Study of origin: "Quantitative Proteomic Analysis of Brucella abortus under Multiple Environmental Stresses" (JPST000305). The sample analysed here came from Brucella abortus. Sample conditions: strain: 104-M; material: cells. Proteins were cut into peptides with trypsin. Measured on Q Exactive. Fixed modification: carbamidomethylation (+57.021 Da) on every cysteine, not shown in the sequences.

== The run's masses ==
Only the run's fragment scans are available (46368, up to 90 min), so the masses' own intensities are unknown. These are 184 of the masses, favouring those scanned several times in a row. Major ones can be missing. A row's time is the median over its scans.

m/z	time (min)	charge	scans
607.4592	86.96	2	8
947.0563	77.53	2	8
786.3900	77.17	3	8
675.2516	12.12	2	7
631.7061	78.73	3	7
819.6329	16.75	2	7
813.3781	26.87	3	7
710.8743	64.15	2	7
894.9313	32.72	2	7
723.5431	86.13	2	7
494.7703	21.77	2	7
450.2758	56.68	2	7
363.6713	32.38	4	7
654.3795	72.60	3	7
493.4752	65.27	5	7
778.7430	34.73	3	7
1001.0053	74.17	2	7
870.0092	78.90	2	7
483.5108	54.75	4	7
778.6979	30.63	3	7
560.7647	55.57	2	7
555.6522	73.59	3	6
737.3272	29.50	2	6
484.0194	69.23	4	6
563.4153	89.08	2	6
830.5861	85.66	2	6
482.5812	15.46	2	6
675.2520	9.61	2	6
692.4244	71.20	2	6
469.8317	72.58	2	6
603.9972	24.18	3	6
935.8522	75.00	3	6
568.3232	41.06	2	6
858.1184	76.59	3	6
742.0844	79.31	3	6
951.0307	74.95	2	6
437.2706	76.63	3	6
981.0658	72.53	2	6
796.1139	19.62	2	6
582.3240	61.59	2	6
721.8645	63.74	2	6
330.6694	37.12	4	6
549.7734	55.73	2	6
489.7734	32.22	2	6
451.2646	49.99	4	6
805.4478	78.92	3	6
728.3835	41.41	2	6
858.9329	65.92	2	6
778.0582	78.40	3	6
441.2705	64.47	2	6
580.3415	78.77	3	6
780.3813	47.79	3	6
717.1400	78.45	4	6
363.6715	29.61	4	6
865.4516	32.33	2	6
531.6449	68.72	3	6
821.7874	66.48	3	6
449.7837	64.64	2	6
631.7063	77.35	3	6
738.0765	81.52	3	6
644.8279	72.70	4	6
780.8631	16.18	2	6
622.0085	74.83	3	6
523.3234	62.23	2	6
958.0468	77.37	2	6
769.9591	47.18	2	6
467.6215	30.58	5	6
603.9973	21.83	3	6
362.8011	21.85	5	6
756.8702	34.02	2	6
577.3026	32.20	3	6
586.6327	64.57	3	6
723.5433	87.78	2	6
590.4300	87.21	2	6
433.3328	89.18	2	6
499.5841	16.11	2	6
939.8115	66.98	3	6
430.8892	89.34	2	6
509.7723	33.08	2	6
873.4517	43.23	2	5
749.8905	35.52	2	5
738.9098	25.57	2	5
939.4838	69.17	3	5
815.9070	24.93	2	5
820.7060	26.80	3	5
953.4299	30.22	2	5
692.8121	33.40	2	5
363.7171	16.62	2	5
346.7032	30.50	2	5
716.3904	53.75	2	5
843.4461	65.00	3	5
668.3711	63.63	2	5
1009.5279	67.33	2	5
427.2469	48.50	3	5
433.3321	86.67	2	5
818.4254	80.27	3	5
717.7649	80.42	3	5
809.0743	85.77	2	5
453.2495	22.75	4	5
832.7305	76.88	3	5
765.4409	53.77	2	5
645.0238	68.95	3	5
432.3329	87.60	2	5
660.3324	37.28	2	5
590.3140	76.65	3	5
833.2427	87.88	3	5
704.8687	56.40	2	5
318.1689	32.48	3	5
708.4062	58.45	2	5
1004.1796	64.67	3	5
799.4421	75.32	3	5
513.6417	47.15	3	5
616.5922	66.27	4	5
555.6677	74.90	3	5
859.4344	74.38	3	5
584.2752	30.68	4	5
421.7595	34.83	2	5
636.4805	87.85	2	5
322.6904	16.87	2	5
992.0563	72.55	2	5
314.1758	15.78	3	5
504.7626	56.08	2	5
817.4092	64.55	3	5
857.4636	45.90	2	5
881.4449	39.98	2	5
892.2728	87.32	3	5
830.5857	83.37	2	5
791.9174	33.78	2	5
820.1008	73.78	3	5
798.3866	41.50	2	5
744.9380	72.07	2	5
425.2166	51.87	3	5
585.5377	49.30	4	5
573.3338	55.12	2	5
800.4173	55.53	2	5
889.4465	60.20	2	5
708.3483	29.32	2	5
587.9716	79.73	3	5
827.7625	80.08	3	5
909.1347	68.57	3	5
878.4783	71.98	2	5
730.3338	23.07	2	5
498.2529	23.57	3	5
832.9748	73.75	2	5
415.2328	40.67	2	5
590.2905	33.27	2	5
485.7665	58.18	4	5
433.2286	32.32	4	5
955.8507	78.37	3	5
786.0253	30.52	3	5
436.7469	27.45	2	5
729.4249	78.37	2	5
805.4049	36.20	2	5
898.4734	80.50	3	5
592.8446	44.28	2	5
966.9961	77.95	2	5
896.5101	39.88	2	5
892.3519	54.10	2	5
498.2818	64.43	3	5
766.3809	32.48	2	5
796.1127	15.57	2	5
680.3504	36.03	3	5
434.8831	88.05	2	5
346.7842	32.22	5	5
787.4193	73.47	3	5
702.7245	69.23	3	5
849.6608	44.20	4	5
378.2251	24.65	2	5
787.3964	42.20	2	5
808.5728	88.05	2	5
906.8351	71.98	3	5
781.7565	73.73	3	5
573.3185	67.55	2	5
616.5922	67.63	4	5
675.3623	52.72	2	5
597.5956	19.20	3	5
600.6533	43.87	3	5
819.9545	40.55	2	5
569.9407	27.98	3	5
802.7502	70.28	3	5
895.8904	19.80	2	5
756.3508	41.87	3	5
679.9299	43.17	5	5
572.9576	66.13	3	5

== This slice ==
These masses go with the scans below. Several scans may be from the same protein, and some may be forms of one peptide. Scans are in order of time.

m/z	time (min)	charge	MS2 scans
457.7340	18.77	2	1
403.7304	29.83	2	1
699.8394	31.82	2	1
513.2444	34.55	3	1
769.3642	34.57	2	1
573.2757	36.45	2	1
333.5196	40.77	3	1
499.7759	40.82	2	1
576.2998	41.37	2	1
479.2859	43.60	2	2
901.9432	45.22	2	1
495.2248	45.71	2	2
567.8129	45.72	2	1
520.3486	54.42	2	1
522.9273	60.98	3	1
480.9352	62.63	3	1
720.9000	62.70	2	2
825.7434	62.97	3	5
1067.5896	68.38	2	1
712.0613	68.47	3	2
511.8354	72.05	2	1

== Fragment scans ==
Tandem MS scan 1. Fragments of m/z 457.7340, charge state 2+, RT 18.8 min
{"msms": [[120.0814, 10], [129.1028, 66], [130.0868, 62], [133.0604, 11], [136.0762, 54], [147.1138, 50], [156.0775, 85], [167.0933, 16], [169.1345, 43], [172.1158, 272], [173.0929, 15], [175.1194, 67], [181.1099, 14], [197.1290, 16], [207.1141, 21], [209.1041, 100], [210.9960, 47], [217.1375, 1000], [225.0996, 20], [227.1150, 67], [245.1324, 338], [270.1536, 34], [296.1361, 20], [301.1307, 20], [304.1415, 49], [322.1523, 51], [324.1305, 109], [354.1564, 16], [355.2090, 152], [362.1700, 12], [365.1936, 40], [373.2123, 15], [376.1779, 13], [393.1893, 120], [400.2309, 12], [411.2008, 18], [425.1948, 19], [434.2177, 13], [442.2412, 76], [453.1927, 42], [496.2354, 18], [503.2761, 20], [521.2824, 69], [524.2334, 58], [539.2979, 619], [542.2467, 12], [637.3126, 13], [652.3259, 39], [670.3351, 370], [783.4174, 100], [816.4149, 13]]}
Hits:
  MLMPSHAK [near certain]
Peaks accounted for:
- y_1-18, 129.10
- y_1-17, 130.09
- y_1, 147.11
- HA-28 internal, 181.11
- HA internal, 209.10
- a_2, 217.14
- SH internal, 225.10
- b_2, 245.13
- y_5^2+, 270.15
- SHA internal, 296.14
- PSH-18 internal, 304.14
- PSH internal, 322.15
- y_3, 355.21
- b_3, 376.18
- PSHA internal, 393.19
- y_4, 442.24
- MPSH internal, 453.19
- y_5-18, 521.28
- y_5, 539.30
- b_5-18, 542.25
- y_6-18, 652.33
- y_6, 670.34
- y_7, 783.42

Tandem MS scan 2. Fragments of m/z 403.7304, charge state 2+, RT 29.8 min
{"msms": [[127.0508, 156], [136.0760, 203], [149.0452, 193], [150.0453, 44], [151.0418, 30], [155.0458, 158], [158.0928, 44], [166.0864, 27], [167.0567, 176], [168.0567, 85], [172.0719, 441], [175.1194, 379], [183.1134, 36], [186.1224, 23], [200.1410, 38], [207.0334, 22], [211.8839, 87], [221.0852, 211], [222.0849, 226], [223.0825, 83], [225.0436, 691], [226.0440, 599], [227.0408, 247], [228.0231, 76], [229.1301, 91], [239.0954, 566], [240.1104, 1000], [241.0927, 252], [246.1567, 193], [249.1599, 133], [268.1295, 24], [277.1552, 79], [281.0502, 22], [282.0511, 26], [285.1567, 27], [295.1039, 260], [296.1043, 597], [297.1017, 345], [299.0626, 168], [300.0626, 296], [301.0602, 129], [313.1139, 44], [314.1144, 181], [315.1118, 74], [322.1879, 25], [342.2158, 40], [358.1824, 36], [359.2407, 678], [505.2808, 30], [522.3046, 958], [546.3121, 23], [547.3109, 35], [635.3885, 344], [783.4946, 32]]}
Hits:
  GNIYLAR [near certain]
Peaks accounted for:
- Imm-Y, 136.08
- b_2-17, 155.05
- y_1-17, 158.09
- b_2, 172.07
- y_1, 175.12
- y_2-17, 229.13
- y_2, 246.16
- b_3-17, 268.13
- b_3, 285.16
- y_3-17, 342.22
- y_3, 359.24
- y_4-17, 505.28
- y_4, 522.30
- y_5, 635.39

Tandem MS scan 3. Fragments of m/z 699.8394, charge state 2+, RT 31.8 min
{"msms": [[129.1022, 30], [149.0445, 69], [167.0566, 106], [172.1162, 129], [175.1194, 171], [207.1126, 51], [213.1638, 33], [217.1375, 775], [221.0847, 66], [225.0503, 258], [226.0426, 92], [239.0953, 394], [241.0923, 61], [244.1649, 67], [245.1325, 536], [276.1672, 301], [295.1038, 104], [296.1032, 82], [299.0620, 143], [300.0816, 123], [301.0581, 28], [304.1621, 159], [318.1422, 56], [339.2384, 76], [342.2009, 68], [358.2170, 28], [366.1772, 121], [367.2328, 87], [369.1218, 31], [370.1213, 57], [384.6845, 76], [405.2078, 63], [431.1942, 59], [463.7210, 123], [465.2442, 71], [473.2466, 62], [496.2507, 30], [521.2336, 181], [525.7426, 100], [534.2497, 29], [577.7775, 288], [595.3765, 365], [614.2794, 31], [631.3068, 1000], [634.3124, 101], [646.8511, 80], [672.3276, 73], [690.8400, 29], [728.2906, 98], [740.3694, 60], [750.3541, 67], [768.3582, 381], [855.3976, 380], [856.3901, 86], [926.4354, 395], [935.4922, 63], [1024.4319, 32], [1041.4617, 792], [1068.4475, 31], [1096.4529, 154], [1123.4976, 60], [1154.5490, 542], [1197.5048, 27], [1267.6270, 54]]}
Hits:
  MLIDASHPEETR [near certain]
Peaks accounted for:
- y_1, 175.12
- a_2, 217.14
- b_2, 245.13
- y_2, 276.17
- LID internal, 342.20
- b_3, 358.22
- b_7^2+, 384.68
- y_3, 405.21
- y_8^2+, 463.72
- b_4, 473.25
- y_9^2+, 521.23
- y_4, 534.25
- y_10^2+, 577.78
- y_5-17, 614.28
- b_6, 631.31
- y_11^2+, 634.31
- precursor-18^2+, 690.84
- b_7-18, 750.35
- y_7, 855.40
- y_8, 926.44
- y_9-17, 1024.43
- y_9, 1041.46
- b_10, 1123.50
- y_10, 1154.55
- y_11, 1267.63

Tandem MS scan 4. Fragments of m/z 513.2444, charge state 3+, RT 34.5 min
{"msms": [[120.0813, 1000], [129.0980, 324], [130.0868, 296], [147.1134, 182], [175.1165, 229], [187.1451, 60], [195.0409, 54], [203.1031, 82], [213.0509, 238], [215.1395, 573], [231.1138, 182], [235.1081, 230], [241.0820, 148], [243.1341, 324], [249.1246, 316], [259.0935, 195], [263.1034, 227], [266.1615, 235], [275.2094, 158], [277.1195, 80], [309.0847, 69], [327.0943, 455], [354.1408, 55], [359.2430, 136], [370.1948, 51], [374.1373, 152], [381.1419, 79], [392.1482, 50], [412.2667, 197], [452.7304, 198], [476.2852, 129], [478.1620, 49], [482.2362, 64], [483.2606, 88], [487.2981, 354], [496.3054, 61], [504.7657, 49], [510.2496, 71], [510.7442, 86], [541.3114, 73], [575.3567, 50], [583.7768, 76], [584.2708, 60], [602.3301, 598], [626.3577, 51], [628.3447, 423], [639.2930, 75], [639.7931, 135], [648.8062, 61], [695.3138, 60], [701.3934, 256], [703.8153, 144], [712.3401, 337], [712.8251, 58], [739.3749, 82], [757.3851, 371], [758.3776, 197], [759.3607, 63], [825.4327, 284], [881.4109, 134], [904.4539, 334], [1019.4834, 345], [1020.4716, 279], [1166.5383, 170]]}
Hits:
  IEEFDFESEHKK [near certain]
Peaks accounted for:
- Imm-F, 120.08
- y_1-17, 130.09
- y_1, 147.11
- a_2, 215.14
- FD-28 internal, 235.11
- EE-18 internal, 241.08
- b_2, 243.13
- EF-28 internal, 249.12
- EE internal, 259.09
- FD internal, 263.10
- HK internal, 266.16
- y_2, 275.21
- EF internal, 277.12
- SEH internal, 354.14
- y_6-18^2+, 370.19
- EFD-18 internal, 374.14
- EFD internal, 392.15
- y_3, 412.27
- y_7^2+, 452.73
- SEHK internal, 482.24
- y_8^2+, 510.25
- y_4, 541.31
- y_9^2+, 583.78
- y_5, 628.34
- y_10-18^2+, 639.29
- y_10-17^2+, 639.79
- y_11-18^2+, 703.82
- y_11^2+, 712.83
- y_6-18, 739.37
- y_6, 757.39
- y_7, 904.45
- y_8, 1019.48
- y_9, 1166.54

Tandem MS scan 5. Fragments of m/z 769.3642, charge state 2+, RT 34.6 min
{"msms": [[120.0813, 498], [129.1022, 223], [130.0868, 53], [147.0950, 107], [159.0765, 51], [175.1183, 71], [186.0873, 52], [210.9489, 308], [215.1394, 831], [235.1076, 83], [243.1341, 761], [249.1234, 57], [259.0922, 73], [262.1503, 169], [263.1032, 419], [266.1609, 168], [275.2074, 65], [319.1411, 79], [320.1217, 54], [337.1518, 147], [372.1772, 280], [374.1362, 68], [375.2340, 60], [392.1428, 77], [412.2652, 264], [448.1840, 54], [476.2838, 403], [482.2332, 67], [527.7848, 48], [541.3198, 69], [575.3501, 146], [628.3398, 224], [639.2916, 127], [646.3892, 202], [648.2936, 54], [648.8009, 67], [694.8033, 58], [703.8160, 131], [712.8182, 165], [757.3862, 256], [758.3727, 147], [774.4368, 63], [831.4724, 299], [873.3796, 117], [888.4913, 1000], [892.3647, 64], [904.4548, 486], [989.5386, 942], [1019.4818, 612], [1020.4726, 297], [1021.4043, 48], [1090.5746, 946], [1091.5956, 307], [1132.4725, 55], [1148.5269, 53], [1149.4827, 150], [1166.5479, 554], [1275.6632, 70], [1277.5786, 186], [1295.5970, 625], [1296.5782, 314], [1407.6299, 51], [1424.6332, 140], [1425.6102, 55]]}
The same neutral mass as scan 4, at another charge and at about the same time. Shared peaks include scan 4's y_2, y_3, y_5, y_6, y_7, y_8, y_9 and y_11^2+.
Hits:
  IEEFDFESEHKK [near certain]
Peaks accounted for:
- Imm-F, 120.08
- y_1-18, 129.10
- y_1-17, 130.09
- a_2, 215.14
- b_2, 243.13
- EE internal, 259.09
- HK internal, 266.16
- y_2, 275.21
- b_3, 372.18
- EFD-18 internal, 374.14
- EFD internal, 392.14
- y_3, 412.27
- SEHK internal, 482.23
- y_5, 628.34
- y_10-18^2+, 639.29
- y_10^2+, 648.29
- y_10^2+ isotope, 648.80
- y_11-18^2+, 703.82
- y_11^2+, 712.82
- y_6, 757.39
- b_7-18, 892.36
- y_7, 904.45
- y_8, 1019.48
- y_9-18, 1148.53
- y_9, 1166.55
- y_10-18, 1277.58
- y_10, 1295.60
- y_11-17, 1407.63
- y_11, 1424.63
Probably mixed in: FDGQTTGGQAVTLSR (2+), giving y_1 175.12, y_2 262.15, b_2 263.10, b_3 320.12, y_3 375.23, b_4 448.18, y_4 476.28, y_5 575.35, y_6 646.39, y_8 831.47, y_9 888.49, y_10 989.54, y_13 1275.66

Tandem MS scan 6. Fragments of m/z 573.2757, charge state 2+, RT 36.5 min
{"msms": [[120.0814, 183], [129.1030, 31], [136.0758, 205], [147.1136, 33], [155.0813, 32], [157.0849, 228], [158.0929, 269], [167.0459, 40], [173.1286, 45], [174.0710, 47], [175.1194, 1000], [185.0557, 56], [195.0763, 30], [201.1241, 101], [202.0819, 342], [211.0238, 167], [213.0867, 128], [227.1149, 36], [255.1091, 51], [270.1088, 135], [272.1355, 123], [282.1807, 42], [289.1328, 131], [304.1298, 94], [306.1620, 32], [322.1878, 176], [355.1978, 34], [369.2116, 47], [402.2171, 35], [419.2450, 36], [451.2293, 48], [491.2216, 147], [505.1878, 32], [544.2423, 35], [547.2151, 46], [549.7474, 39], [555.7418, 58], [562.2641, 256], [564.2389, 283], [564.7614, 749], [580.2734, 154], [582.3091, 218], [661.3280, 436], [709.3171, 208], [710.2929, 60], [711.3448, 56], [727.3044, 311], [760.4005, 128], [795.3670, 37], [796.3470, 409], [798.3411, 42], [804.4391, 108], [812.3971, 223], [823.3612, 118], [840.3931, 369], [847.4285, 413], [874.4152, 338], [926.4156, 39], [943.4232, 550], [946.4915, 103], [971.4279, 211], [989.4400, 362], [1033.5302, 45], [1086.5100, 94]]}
Hits:
  RDYEYLMR [near certain]
Peaks accounted for:
- Imm-Y, 136.08
- y_1-17, 158.09
- y_1, 175.12
- b_2-17, 255.11
- b_2, 272.14
- y_2-17, 289.13
- y_2, 306.16
- y_3-17, 402.22
- y_3, 419.25
- b_4-17, 547.22
- b_4, 564.24
- precursor-17^2+, 564.76
- y_4, 582.31
- y_5, 711.34
- b_5, 727.30
- a_6, 812.40
- b_6-17, 823.36
- b_6, 840.39
- y_6, 874.42
- b_7, 971.43
- y_7, 989.44
Probably mixed in: LSVSVVAGSGDR (2+), giving b_2 201.12, y_5 491.22, y_7 661.33, y_8 760.40, y_9 847.43, y_10 946.49, y_11 1033.53

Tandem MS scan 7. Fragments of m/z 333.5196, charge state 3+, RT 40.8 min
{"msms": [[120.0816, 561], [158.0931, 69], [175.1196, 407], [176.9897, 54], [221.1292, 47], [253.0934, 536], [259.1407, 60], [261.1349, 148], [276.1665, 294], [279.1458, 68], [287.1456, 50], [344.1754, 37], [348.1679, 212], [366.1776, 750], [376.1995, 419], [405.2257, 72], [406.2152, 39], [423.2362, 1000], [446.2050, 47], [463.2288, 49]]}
Hits:
  DHIPIFTR [near certain]
Peaks accounted for:
- Imm-F, 120.08
- y_1-17, 158.09
- y_1, 175.12
- b_2, 253.09
- y_2-17, 259.14
- y_2, 276.17
- b_3-18, 348.17
- b_3, 366.18
- y_3-18, 405.23
- y_3, 423.24
- b_4, 463.23

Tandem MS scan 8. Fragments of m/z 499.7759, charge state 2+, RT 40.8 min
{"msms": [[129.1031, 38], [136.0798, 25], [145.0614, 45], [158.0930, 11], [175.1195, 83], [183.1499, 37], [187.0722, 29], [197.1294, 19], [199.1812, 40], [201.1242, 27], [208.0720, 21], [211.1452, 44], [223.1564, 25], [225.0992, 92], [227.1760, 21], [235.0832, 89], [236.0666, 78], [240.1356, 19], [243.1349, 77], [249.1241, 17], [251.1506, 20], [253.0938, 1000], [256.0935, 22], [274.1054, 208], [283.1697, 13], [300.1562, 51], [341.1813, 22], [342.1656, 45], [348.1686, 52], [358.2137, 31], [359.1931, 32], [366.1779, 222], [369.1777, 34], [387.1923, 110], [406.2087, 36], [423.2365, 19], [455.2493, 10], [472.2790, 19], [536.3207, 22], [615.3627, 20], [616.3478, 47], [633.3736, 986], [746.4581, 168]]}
The same neutral mass as scan 7, in a different charge state and at about the same time. The peaks in common include scan 7's b_2, b_3, y_1 and y_3.
Hits:
  DHIPIFTR [near certain]
Peaks accounted for:
- y_1-17, 158.09
- y_1, 175.12
- IP-28 internal, 183.15
- IP internal, 211.15
- HI-28 internal, 223.16
- a_2, 225.10
- b_2-18, 235.08
- FT internal, 249.12
- HI internal, 251.15
- b_2, 253.09
- b_3-18, 348.17
- PIF internal, 358.21
- b_3, 366.18
- y_3-17, 406.21
- y_3, 423.24
- y_4, 536.32
- y_5-18, 615.36
- y_5-17, 616.35
- y_5, 633.37
- y_6, 746.46

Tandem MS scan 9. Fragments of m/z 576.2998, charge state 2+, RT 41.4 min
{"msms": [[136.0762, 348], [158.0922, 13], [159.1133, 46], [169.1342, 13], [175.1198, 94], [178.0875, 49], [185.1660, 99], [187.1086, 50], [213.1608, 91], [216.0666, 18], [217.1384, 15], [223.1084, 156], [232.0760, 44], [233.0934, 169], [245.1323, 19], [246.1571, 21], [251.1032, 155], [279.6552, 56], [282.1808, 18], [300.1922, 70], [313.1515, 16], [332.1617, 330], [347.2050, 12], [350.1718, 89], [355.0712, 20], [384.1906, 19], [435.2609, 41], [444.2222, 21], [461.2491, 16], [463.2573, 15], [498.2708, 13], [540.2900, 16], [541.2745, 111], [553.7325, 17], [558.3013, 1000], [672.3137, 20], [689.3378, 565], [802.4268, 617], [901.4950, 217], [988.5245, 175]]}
Hits:
  YSVLMPNTAR [near certain]
Peaks accounted for:
- Imm-Y, 136.08
- y_1-17, 158.09
- SV-28 internal, 159.11
- y_1, 175.12
- VL-28 internal, 185.17
- SV internal, 187.11
- VL internal, 213.16
- LM-28 internal, 217.14
- a_2, 223.11
- b_2-18, 233.09
- LM internal, 245.13
- y_2, 246.16
- b_2, 251.10
- y_5^2+, 279.66
- SVL-18 internal, 282.18
- SVL internal, 300.19
- PNT internal, 313.15
- b_3-18, 332.16
- y_3, 347.21
- b_3, 350.17
- PNTA internal, 384.19
- a_4, 435.26
- y_4-17, 444.22
- y_4, 461.25
- b_4, 463.26
- y_5-18, 540.29
- y_5-17, 541.27
- y_5, 558.30
- y_6-17, 672.31
- y_6, 689.34
- y_7, 802.43
- y_8, 901.50
- y_9, 988.52

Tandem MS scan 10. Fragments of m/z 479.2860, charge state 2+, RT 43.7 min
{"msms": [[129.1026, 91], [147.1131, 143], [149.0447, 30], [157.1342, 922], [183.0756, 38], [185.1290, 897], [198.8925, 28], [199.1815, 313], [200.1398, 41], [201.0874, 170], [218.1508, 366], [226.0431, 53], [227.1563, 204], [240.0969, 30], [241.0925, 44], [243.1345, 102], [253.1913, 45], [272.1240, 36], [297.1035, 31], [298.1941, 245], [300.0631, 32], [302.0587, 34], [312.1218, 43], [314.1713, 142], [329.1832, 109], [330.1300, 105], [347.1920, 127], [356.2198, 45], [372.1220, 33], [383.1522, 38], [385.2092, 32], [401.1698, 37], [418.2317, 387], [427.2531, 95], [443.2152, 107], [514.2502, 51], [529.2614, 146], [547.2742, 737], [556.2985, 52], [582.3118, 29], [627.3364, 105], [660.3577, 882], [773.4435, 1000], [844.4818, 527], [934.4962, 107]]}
Hits:
  LALLEAEAK [near certain]
Peaks accounted for:
- y_1-18, 129.10
- y_1, 147.11
- a_2, 157.13
- EA-18 internal, 183.08
- b_2, 185.13
- y_2-18, 200.14
- EA internal, 201.09
- y_2, 218.15
- LE internal, 243.13
- AEA internal, 272.12
- EAE-18 internal, 312.12
- LEA internal, 314.17
- y_3-18, 329.18
- EAE internal, 330.13
- y_3, 347.19
- LLE internal, 356.22
- EAEA internal, 401.17
- y_4, 418.23
- ALLE internal, 427.25
- LEAE internal, 443.22
- y_5-18, 529.26
- y_5, 547.27
- y_6, 660.36
- y_7, 773.44
- y_8, 844.48

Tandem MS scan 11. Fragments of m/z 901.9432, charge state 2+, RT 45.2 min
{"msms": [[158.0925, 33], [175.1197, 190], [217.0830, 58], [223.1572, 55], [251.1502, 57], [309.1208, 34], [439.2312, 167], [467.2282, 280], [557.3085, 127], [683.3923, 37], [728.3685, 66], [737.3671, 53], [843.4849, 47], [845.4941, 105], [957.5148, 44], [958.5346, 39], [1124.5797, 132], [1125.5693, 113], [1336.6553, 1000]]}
Hits:
  SEIHPDYYQIPVADR [very likely]
Peaks accounted for:
- y_1-17, 158.09
- y_1, 175.12
- b_2, 217.08
- IH-28 internal, 223.16
- IH internal, 251.15
- a_4, 439.23
- b_4, 467.23
- y_5, 557.31
- y_12^2+, 737.37
- y_9, 1124.58
- y_11, 1336.66

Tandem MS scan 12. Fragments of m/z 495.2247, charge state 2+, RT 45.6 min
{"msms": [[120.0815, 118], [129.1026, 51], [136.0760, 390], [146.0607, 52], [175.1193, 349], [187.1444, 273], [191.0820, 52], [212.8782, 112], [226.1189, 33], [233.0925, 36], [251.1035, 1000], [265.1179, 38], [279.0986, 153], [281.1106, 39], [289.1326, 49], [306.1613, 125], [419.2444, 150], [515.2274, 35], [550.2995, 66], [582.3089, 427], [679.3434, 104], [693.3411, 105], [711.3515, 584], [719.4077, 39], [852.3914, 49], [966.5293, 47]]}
Relative to scan 6, this peptide measures about 156.10 Da lighter. Recurring here: scan 6's y_1, y_2, y_3, y_4 and y_5.
Hits:
  DYEYLMR [near certain]
Peaks accounted for:
- Imm-Y, 136.08
- y_1, 175.12
- a_2, 251.10
- b_2, 279.10
- y_2-17, 289.13
- y_2, 306.16
- y_3, 419.24
- y_4, 582.31
- y_5-18, 693.34
- y_5, 711.35

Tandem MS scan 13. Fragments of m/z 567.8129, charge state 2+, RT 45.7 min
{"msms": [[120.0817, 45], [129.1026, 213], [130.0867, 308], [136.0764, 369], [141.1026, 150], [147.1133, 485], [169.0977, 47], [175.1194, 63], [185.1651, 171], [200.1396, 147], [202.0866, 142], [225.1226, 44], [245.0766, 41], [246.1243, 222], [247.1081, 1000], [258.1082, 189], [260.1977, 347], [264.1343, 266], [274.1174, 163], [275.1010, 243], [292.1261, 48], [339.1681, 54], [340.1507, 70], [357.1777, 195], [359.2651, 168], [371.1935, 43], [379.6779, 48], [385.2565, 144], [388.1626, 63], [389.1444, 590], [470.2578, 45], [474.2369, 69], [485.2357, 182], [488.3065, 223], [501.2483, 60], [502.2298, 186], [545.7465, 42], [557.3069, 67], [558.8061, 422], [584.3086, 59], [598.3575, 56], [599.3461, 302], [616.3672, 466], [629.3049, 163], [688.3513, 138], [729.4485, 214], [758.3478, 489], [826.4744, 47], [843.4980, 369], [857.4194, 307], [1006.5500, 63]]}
Hits:
  QYNIQEVIK [near certain]
Peaks accounted for:
- y_1-18, 129.10
- y_1-17, 130.09
- Imm-Y, 136.08
- y_1, 147.11
- QE internal, 258.11
- y_2, 260.20
- a_2, 264.13
- b_2-18, 274.12
- b_2-17, 275.10
- b_2, 292.13
- QEV-18 internal, 339.17
- QEV internal, 357.18
- y_3, 359.27
- IQE internal, 371.19
- b_3-18, 388.16
- b_3-17, 389.14
- IQEV internal, 470.26
- NIQE internal, 485.24
- y_4, 488.31
- b_4-18, 501.25
- b_4-17, 502.23
- precursor-18^2+, 558.81
- y_5-18, 598.36
- y_5-17, 599.35
- y_5, 616.37
- b_5-18, 629.30
- y_6, 729.45
- b_6-18, 758.35
- y_7-17, 826.47
- y_7, 843.50
- b_7-18, 857.42
- y_8, 1006.55

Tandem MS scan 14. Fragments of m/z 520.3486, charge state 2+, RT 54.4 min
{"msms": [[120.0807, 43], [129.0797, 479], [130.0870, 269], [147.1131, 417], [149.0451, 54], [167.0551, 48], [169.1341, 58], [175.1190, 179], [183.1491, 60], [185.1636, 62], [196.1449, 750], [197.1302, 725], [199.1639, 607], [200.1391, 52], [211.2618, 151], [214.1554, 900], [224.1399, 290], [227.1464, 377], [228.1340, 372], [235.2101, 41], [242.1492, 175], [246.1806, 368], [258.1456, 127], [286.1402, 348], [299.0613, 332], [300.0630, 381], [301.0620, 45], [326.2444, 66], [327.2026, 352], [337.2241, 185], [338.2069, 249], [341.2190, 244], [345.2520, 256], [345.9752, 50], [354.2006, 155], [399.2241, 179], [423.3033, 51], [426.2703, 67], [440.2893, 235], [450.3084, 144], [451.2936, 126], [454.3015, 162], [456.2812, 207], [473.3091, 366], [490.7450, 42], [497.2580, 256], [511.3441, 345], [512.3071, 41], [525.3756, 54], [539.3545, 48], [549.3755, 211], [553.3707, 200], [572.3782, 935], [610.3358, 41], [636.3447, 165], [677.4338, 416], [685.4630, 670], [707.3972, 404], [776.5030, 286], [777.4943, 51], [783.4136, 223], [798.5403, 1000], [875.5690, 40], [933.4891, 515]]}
Hits:
  QILLVQVVK [near certain]
Peaks accounted for:
- y_1-17, 130.09
- y_1, 147.11
- VQ-28 internal, 200.14
- a_2, 214.16
- b_2-18, 224.14
- VQ internal, 228.13
- b_2, 242.15
- y_2, 246.18
- LLV internal, 326.24
- VQV internal, 327.20
- b_3-18, 337.22
- b_3-17, 338.21
- LVQ internal, 341.22
- y_3, 345.25
- VQVV internal, 426.27
- LVQV internal, 440.29
- b_4-18, 450.31
- b_4-17, 451.29
- LLVQ internal, 454.30
- y_4-17, 456.28
- y_4, 473.31
- precursor-18^2+, 511.34
- b_5-18, 549.38
- y_5, 572.38
- b_6-18, 677.43
- y_6, 685.46
- b_7-18, 776.50
- b_7-17, 777.49
- y_7, 798.54
- b_8-18, 875.57
Probably mixed in: IIDGIIPEPLGGAHR (3+), giving y_1 175.12, b_4 399.22, y_5 497.26, b_5 512.31, y_7 707.40, y_9 933.49

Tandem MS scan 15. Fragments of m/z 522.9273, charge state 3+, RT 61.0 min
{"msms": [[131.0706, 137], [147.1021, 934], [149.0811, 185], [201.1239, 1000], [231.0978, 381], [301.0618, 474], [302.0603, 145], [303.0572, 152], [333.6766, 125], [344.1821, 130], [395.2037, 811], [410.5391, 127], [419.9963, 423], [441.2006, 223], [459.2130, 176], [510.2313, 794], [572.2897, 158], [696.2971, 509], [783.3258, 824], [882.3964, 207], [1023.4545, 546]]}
Hits:
  DITEILVSGEN[+0.9840]GYR [near certain]
Peaks accounted for:
- a_2, 201.12
- TE internal, 231.10
- ITE internal, 344.18
- y_3, 395.20
- b_4-18, 441.20
- b_4, 459.21
- y_4, 510.23
- b_5, 572.29
- y_6, 696.30
- y_7, 783.33
- y_8, 882.40

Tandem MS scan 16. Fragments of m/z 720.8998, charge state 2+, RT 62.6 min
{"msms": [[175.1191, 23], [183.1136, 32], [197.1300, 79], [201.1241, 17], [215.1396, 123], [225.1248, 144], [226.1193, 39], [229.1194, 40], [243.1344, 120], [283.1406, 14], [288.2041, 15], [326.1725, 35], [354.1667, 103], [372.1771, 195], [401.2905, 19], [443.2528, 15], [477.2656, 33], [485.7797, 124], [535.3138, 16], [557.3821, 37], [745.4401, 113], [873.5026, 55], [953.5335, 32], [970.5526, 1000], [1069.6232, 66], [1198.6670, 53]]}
Hits:
  ELEVPQGMGVILR [near certain]
Peaks accounted for:
- y_1, 175.12
- VP internal, 197.13
- EV-28 internal, 201.12
- a_2, 215.14
- b_2-18, 225.12
- PQ internal, 226.12
- EV internal, 229.12
- b_2, 243.13
- PQG internal, 283.14
- y_2, 288.20
- EVP internal, 326.17
- b_3-18, 354.17
- b_3, 372.18
- y_3, 401.29
- y_9-17^2+, 477.27
- y_9^2+, 485.78
- y_10^2+, 535.31
- y_5, 557.38
- y_7, 745.44
- y_8, 873.50
- y_9-17, 953.53
- y_9, 970.55
- y_10, 1069.62
- y_11, 1198.67

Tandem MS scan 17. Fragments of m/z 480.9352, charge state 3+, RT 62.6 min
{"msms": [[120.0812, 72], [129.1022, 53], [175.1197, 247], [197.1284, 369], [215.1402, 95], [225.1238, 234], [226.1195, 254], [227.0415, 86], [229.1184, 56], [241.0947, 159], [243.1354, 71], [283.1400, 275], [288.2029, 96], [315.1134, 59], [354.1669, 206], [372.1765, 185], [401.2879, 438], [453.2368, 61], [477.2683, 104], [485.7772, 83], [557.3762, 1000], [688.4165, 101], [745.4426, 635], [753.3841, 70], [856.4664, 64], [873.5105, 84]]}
Same neutral mass as scan 16, at another charge and at about the same time. The peaks in common include that scan's b_3, y_1, y_2, y_3, y_5, y_7, y_8 and y_9^2+.
Hits:
  ELEVPQGMGVILR [near certain]
Peaks accounted for:
- y_1, 175.12
- VP internal, 197.13
- a_2, 215.14
- b_2-18, 225.12
- PQ internal, 226.12
- EV internal, 229.12
- b_2, 243.14
- PQG internal, 283.14
- y_2, 288.20
- b_3-18, 354.17
- b_3, 372.18
- y_3, 401.29
- b_4-18, 453.24
- y_9-17^2+, 477.27
- y_9^2+, 485.78
- y_5, 557.38
- y_6, 688.42
- y_7, 745.44
- b_7, 753.38
- y_8-17, 856.47
- y_8, 873.51

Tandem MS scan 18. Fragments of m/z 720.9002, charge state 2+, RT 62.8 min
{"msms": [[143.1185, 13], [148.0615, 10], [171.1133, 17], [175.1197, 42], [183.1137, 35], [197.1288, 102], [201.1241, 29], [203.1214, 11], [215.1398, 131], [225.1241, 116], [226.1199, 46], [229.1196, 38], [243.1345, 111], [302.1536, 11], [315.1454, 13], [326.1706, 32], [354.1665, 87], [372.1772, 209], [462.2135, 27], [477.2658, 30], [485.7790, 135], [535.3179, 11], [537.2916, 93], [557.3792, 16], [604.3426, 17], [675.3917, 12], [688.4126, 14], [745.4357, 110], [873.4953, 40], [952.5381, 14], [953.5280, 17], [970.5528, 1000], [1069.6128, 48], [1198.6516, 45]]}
Same precursor as scan 16 and at about the same time. Shared peaks include scan 16's y_5, y_7, y_8, y_9, y_9^2+, y_10, y_10^2+ and y_11.
Hits:
  ELEVPQGMGVILR [near certain]
Peaks accounted for:
- y_1, 175.12
- VP internal, 197.13
- EV-28 internal, 201.12
- a_2, 215.14
- b_2-18, 225.12
- PQ internal, 226.12
- EV internal, 229.12
- b_2, 243.13
- EVP internal, 326.17
- b_3-18, 354.17
- b_3, 372.18
- y_9-17^2+, 477.27
- y_9^2+, 485.78
- y_10^2+, 535.32
- y_5, 557.38
- y_6, 688.41
- y_7, 745.44
- y_8, 873.50
- y_9-17, 953.53
- y_9, 970.55
- y_10, 1069.61
- y_11, 1198.65

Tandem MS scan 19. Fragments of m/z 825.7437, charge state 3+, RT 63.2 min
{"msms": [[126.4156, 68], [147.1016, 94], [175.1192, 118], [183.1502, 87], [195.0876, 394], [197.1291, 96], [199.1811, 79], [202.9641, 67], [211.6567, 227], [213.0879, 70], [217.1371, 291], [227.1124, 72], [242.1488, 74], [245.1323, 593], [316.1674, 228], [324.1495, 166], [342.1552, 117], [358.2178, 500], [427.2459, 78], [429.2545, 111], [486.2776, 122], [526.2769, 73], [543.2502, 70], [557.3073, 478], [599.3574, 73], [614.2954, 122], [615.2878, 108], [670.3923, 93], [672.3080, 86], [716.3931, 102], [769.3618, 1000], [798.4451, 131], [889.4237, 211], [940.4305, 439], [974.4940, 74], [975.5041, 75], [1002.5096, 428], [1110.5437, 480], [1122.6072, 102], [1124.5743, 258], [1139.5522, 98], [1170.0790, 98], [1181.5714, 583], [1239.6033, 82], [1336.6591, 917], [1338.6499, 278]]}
Relative to scan 11, this peptide measures about 672.34 Da heavier. Recurring here: that scan's y_1, y_5, y_9 and y_11. Shifted by that mass: scan 11's b_2 to 889.42 (b_8 here), b_4 to 1139.55 (b_10 here).
Hits:
  HGFLAFSEIHPDYYQIPVADR [near certain]
Peaks accounted for:
- y_1, 175.12
- b_2, 195.09
- b_3-18, 324.15
- b_3, 342.16
- b_5, 526.28
- y_5, 557.31
- y_6, 670.39
- y_7, 798.45
- b_8, 889.42
- b_9, 1002.51
- y_9, 1124.57
- b_10, 1139.55
- y_10, 1239.60
- y_11, 1336.66

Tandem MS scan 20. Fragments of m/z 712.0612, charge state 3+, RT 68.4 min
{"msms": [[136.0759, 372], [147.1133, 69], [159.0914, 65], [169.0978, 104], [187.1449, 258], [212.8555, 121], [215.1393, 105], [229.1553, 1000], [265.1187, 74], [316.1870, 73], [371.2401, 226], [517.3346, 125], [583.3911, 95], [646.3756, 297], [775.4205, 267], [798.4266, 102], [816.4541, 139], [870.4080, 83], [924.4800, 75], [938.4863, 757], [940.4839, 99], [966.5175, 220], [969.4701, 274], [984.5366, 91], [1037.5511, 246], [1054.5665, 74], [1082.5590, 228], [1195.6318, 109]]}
Hits:
  TLTLQSTAPALVYEEGSLIK [near certain]
Peaks accounted for:
- Imm-Y, 136.08
- y_1, 147.11
- AP internal, 169.10
- y_3^2+, 187.14
- b_2, 215.14
- b_3, 316.19
- y_5, 517.33
- y_6, 646.38
- y_7, 775.42
- b_8, 816.45
- y_8, 938.49
- b_10-18, 966.52
- b_10, 984.54
- y_9, 1037.55

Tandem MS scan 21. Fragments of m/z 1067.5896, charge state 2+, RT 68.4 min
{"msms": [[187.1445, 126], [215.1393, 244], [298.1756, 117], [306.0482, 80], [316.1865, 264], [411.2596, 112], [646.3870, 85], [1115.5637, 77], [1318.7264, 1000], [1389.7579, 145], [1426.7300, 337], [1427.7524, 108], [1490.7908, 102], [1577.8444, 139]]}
Hits:
  TLTLQSTAPALVYEEGSLIK [very likely]
Peaks accounted for:
- a_2, 187.14
- b_2, 215.14
- b_3-18, 298.18
- b_3, 316.19
- b_4-18, 411.26
- y_12, 1318.73
- y_13, 1389.76
- y_15, 1577.84

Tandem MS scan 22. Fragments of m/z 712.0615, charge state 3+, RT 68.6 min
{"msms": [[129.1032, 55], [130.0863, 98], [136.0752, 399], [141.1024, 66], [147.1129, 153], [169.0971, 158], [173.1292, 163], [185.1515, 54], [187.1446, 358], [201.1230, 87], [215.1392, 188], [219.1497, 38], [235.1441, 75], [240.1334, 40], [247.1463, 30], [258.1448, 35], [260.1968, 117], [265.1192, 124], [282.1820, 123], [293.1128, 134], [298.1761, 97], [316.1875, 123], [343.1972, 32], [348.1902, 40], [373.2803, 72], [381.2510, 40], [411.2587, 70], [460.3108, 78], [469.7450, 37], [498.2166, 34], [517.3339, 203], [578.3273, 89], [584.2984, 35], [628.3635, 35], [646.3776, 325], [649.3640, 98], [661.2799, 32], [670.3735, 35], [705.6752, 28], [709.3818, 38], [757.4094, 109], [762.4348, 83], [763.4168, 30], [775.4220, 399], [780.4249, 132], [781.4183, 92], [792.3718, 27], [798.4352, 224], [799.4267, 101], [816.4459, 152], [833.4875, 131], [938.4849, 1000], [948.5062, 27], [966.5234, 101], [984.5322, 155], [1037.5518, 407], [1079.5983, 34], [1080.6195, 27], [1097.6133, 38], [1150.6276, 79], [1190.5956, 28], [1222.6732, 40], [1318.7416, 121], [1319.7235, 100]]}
Same precursor as scan 20 and at about the same time. Recurring here: that scan's b_10, y_1, y_3^2+, y_5, y_6, y_7, y_8 and y_9.
Hits:
  TLTLQSTAPALVYEEGSLIK [near certain]
Peaks accounted for:
- y_1-18, 129.10
- y_1-17, 130.09
- Imm-Y, 136.08
- AP-28 internal, 141.10
- y_1, 147.11
- AP internal, 169.10
- SL-28 internal, 173.13
- y_3^2+, 187.14
- SL internal, 201.12
- b_2, 215.14
- APA internal, 240.13
- GSL internal, 258.14
- y_2, 260.20
- YE-28 internal, 265.12
- PAL internal, 282.18
- YE internal, 293.11
- b_3-18, 298.18
- b_3, 316.19
- TLQ internal, 343.20
- y_3, 373.28
- PALV internal, 381.25
- b_4-18, 411.26
- y_4, 460.31
- y_8^2+, 469.75
- y_5, 517.33
- y_6-18, 628.36
- y_6, 646.38
- y_7-18, 757.41
- y_7, 775.42
- y_15-18^2+, 780.42
- b_8-18, 798.44
- b_8-17, 799.43
- b_8, 816.45
- y_8, 938.48
- b_10-18, 966.52
- b_10, 984.53
- y_9, 1037.55
- b_11-18, 1079.60
- b_11, 1097.61
- y_10, 1150.63
- y_12, 1318.74

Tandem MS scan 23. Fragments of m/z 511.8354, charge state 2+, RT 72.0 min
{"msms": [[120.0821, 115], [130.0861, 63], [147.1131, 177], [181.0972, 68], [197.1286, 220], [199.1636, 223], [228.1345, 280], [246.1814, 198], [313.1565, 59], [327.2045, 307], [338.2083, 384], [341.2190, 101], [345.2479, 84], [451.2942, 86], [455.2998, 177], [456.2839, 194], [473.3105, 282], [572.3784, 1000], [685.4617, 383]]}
Relative to scan 14, this peptide measures about 17.03 Da lighter. The peaks in common include scan 14's y_1, y_2, y_3, y_4, y_5 and y_6.
Hits:
  [-17.0265]-QILLVQVVK [near certain]
Peaks accounted for:
- y_1-17, 130.09
- y_1, 147.11
- a_2, 197.13
- VQ internal, 228.13
- y_2, 246.18
- VQV internal, 327.20
- b_3, 338.21
- LVQ internal, 341.22
- y_3, 345.25
- b_4, 451.29
- y_4-18, 455.30
- y_4-17, 456.28
- y_4, 473.31
- y_5, 572.38
- y_6, 685.46

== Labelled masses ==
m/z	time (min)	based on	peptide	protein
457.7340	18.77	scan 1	MLMPSHAK	rne
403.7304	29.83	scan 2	GNIYLAR	rne
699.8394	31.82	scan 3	MLIDASHPEETR	rne
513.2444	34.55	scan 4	IEEFDFESEHKK	rne
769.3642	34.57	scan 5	IEEFDFESEHKK	rne
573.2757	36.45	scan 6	RDYEYLMR	rne
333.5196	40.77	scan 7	DHIPIFTR	rne
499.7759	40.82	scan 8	DHIPIFTR	rne
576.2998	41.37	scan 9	YSVLMPNTAR	rne
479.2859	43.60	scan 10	LALLEAEAK	rne
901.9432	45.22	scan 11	SEIHPDYYQIPVADR	rne
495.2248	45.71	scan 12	DYEYLMR	rne
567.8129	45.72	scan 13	QYNIQEVIK	rne
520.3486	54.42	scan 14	QILLVQVVK	rne
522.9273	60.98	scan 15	DITEILVSGEN[+0.9840]GYR	rne
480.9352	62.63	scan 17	ELEVPQGMGVILR	rne
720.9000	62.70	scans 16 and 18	ELEVPQGMGVILR	rne
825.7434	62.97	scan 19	HGFLAFSEIHPDYYQIPVADR	rne
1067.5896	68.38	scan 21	TLTLQSTAPALVYEEGSLIK	rne
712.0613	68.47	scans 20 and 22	TLTLQSTAPALVYEEGSLIK	rne
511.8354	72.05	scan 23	[-17.0265]-QILLVQVVK	rne

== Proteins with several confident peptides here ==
- Scans 1, 2, 3, 4, 5, 6, 7, 8, 9, 10, 11, 12, 13, 14, 15, 16, 17, 18, 19, 20, 21, 22 and 23: 16 peptides of Ribonuclease E (rne, Q57DJ7). These scans cover residues 5-16, 25-36, 40-46, 66-95, 215-223, 226-234, 254-263, 286-298, 311-318, 325-344, 354-367, 375-382 and 389-396 of its 922 residues.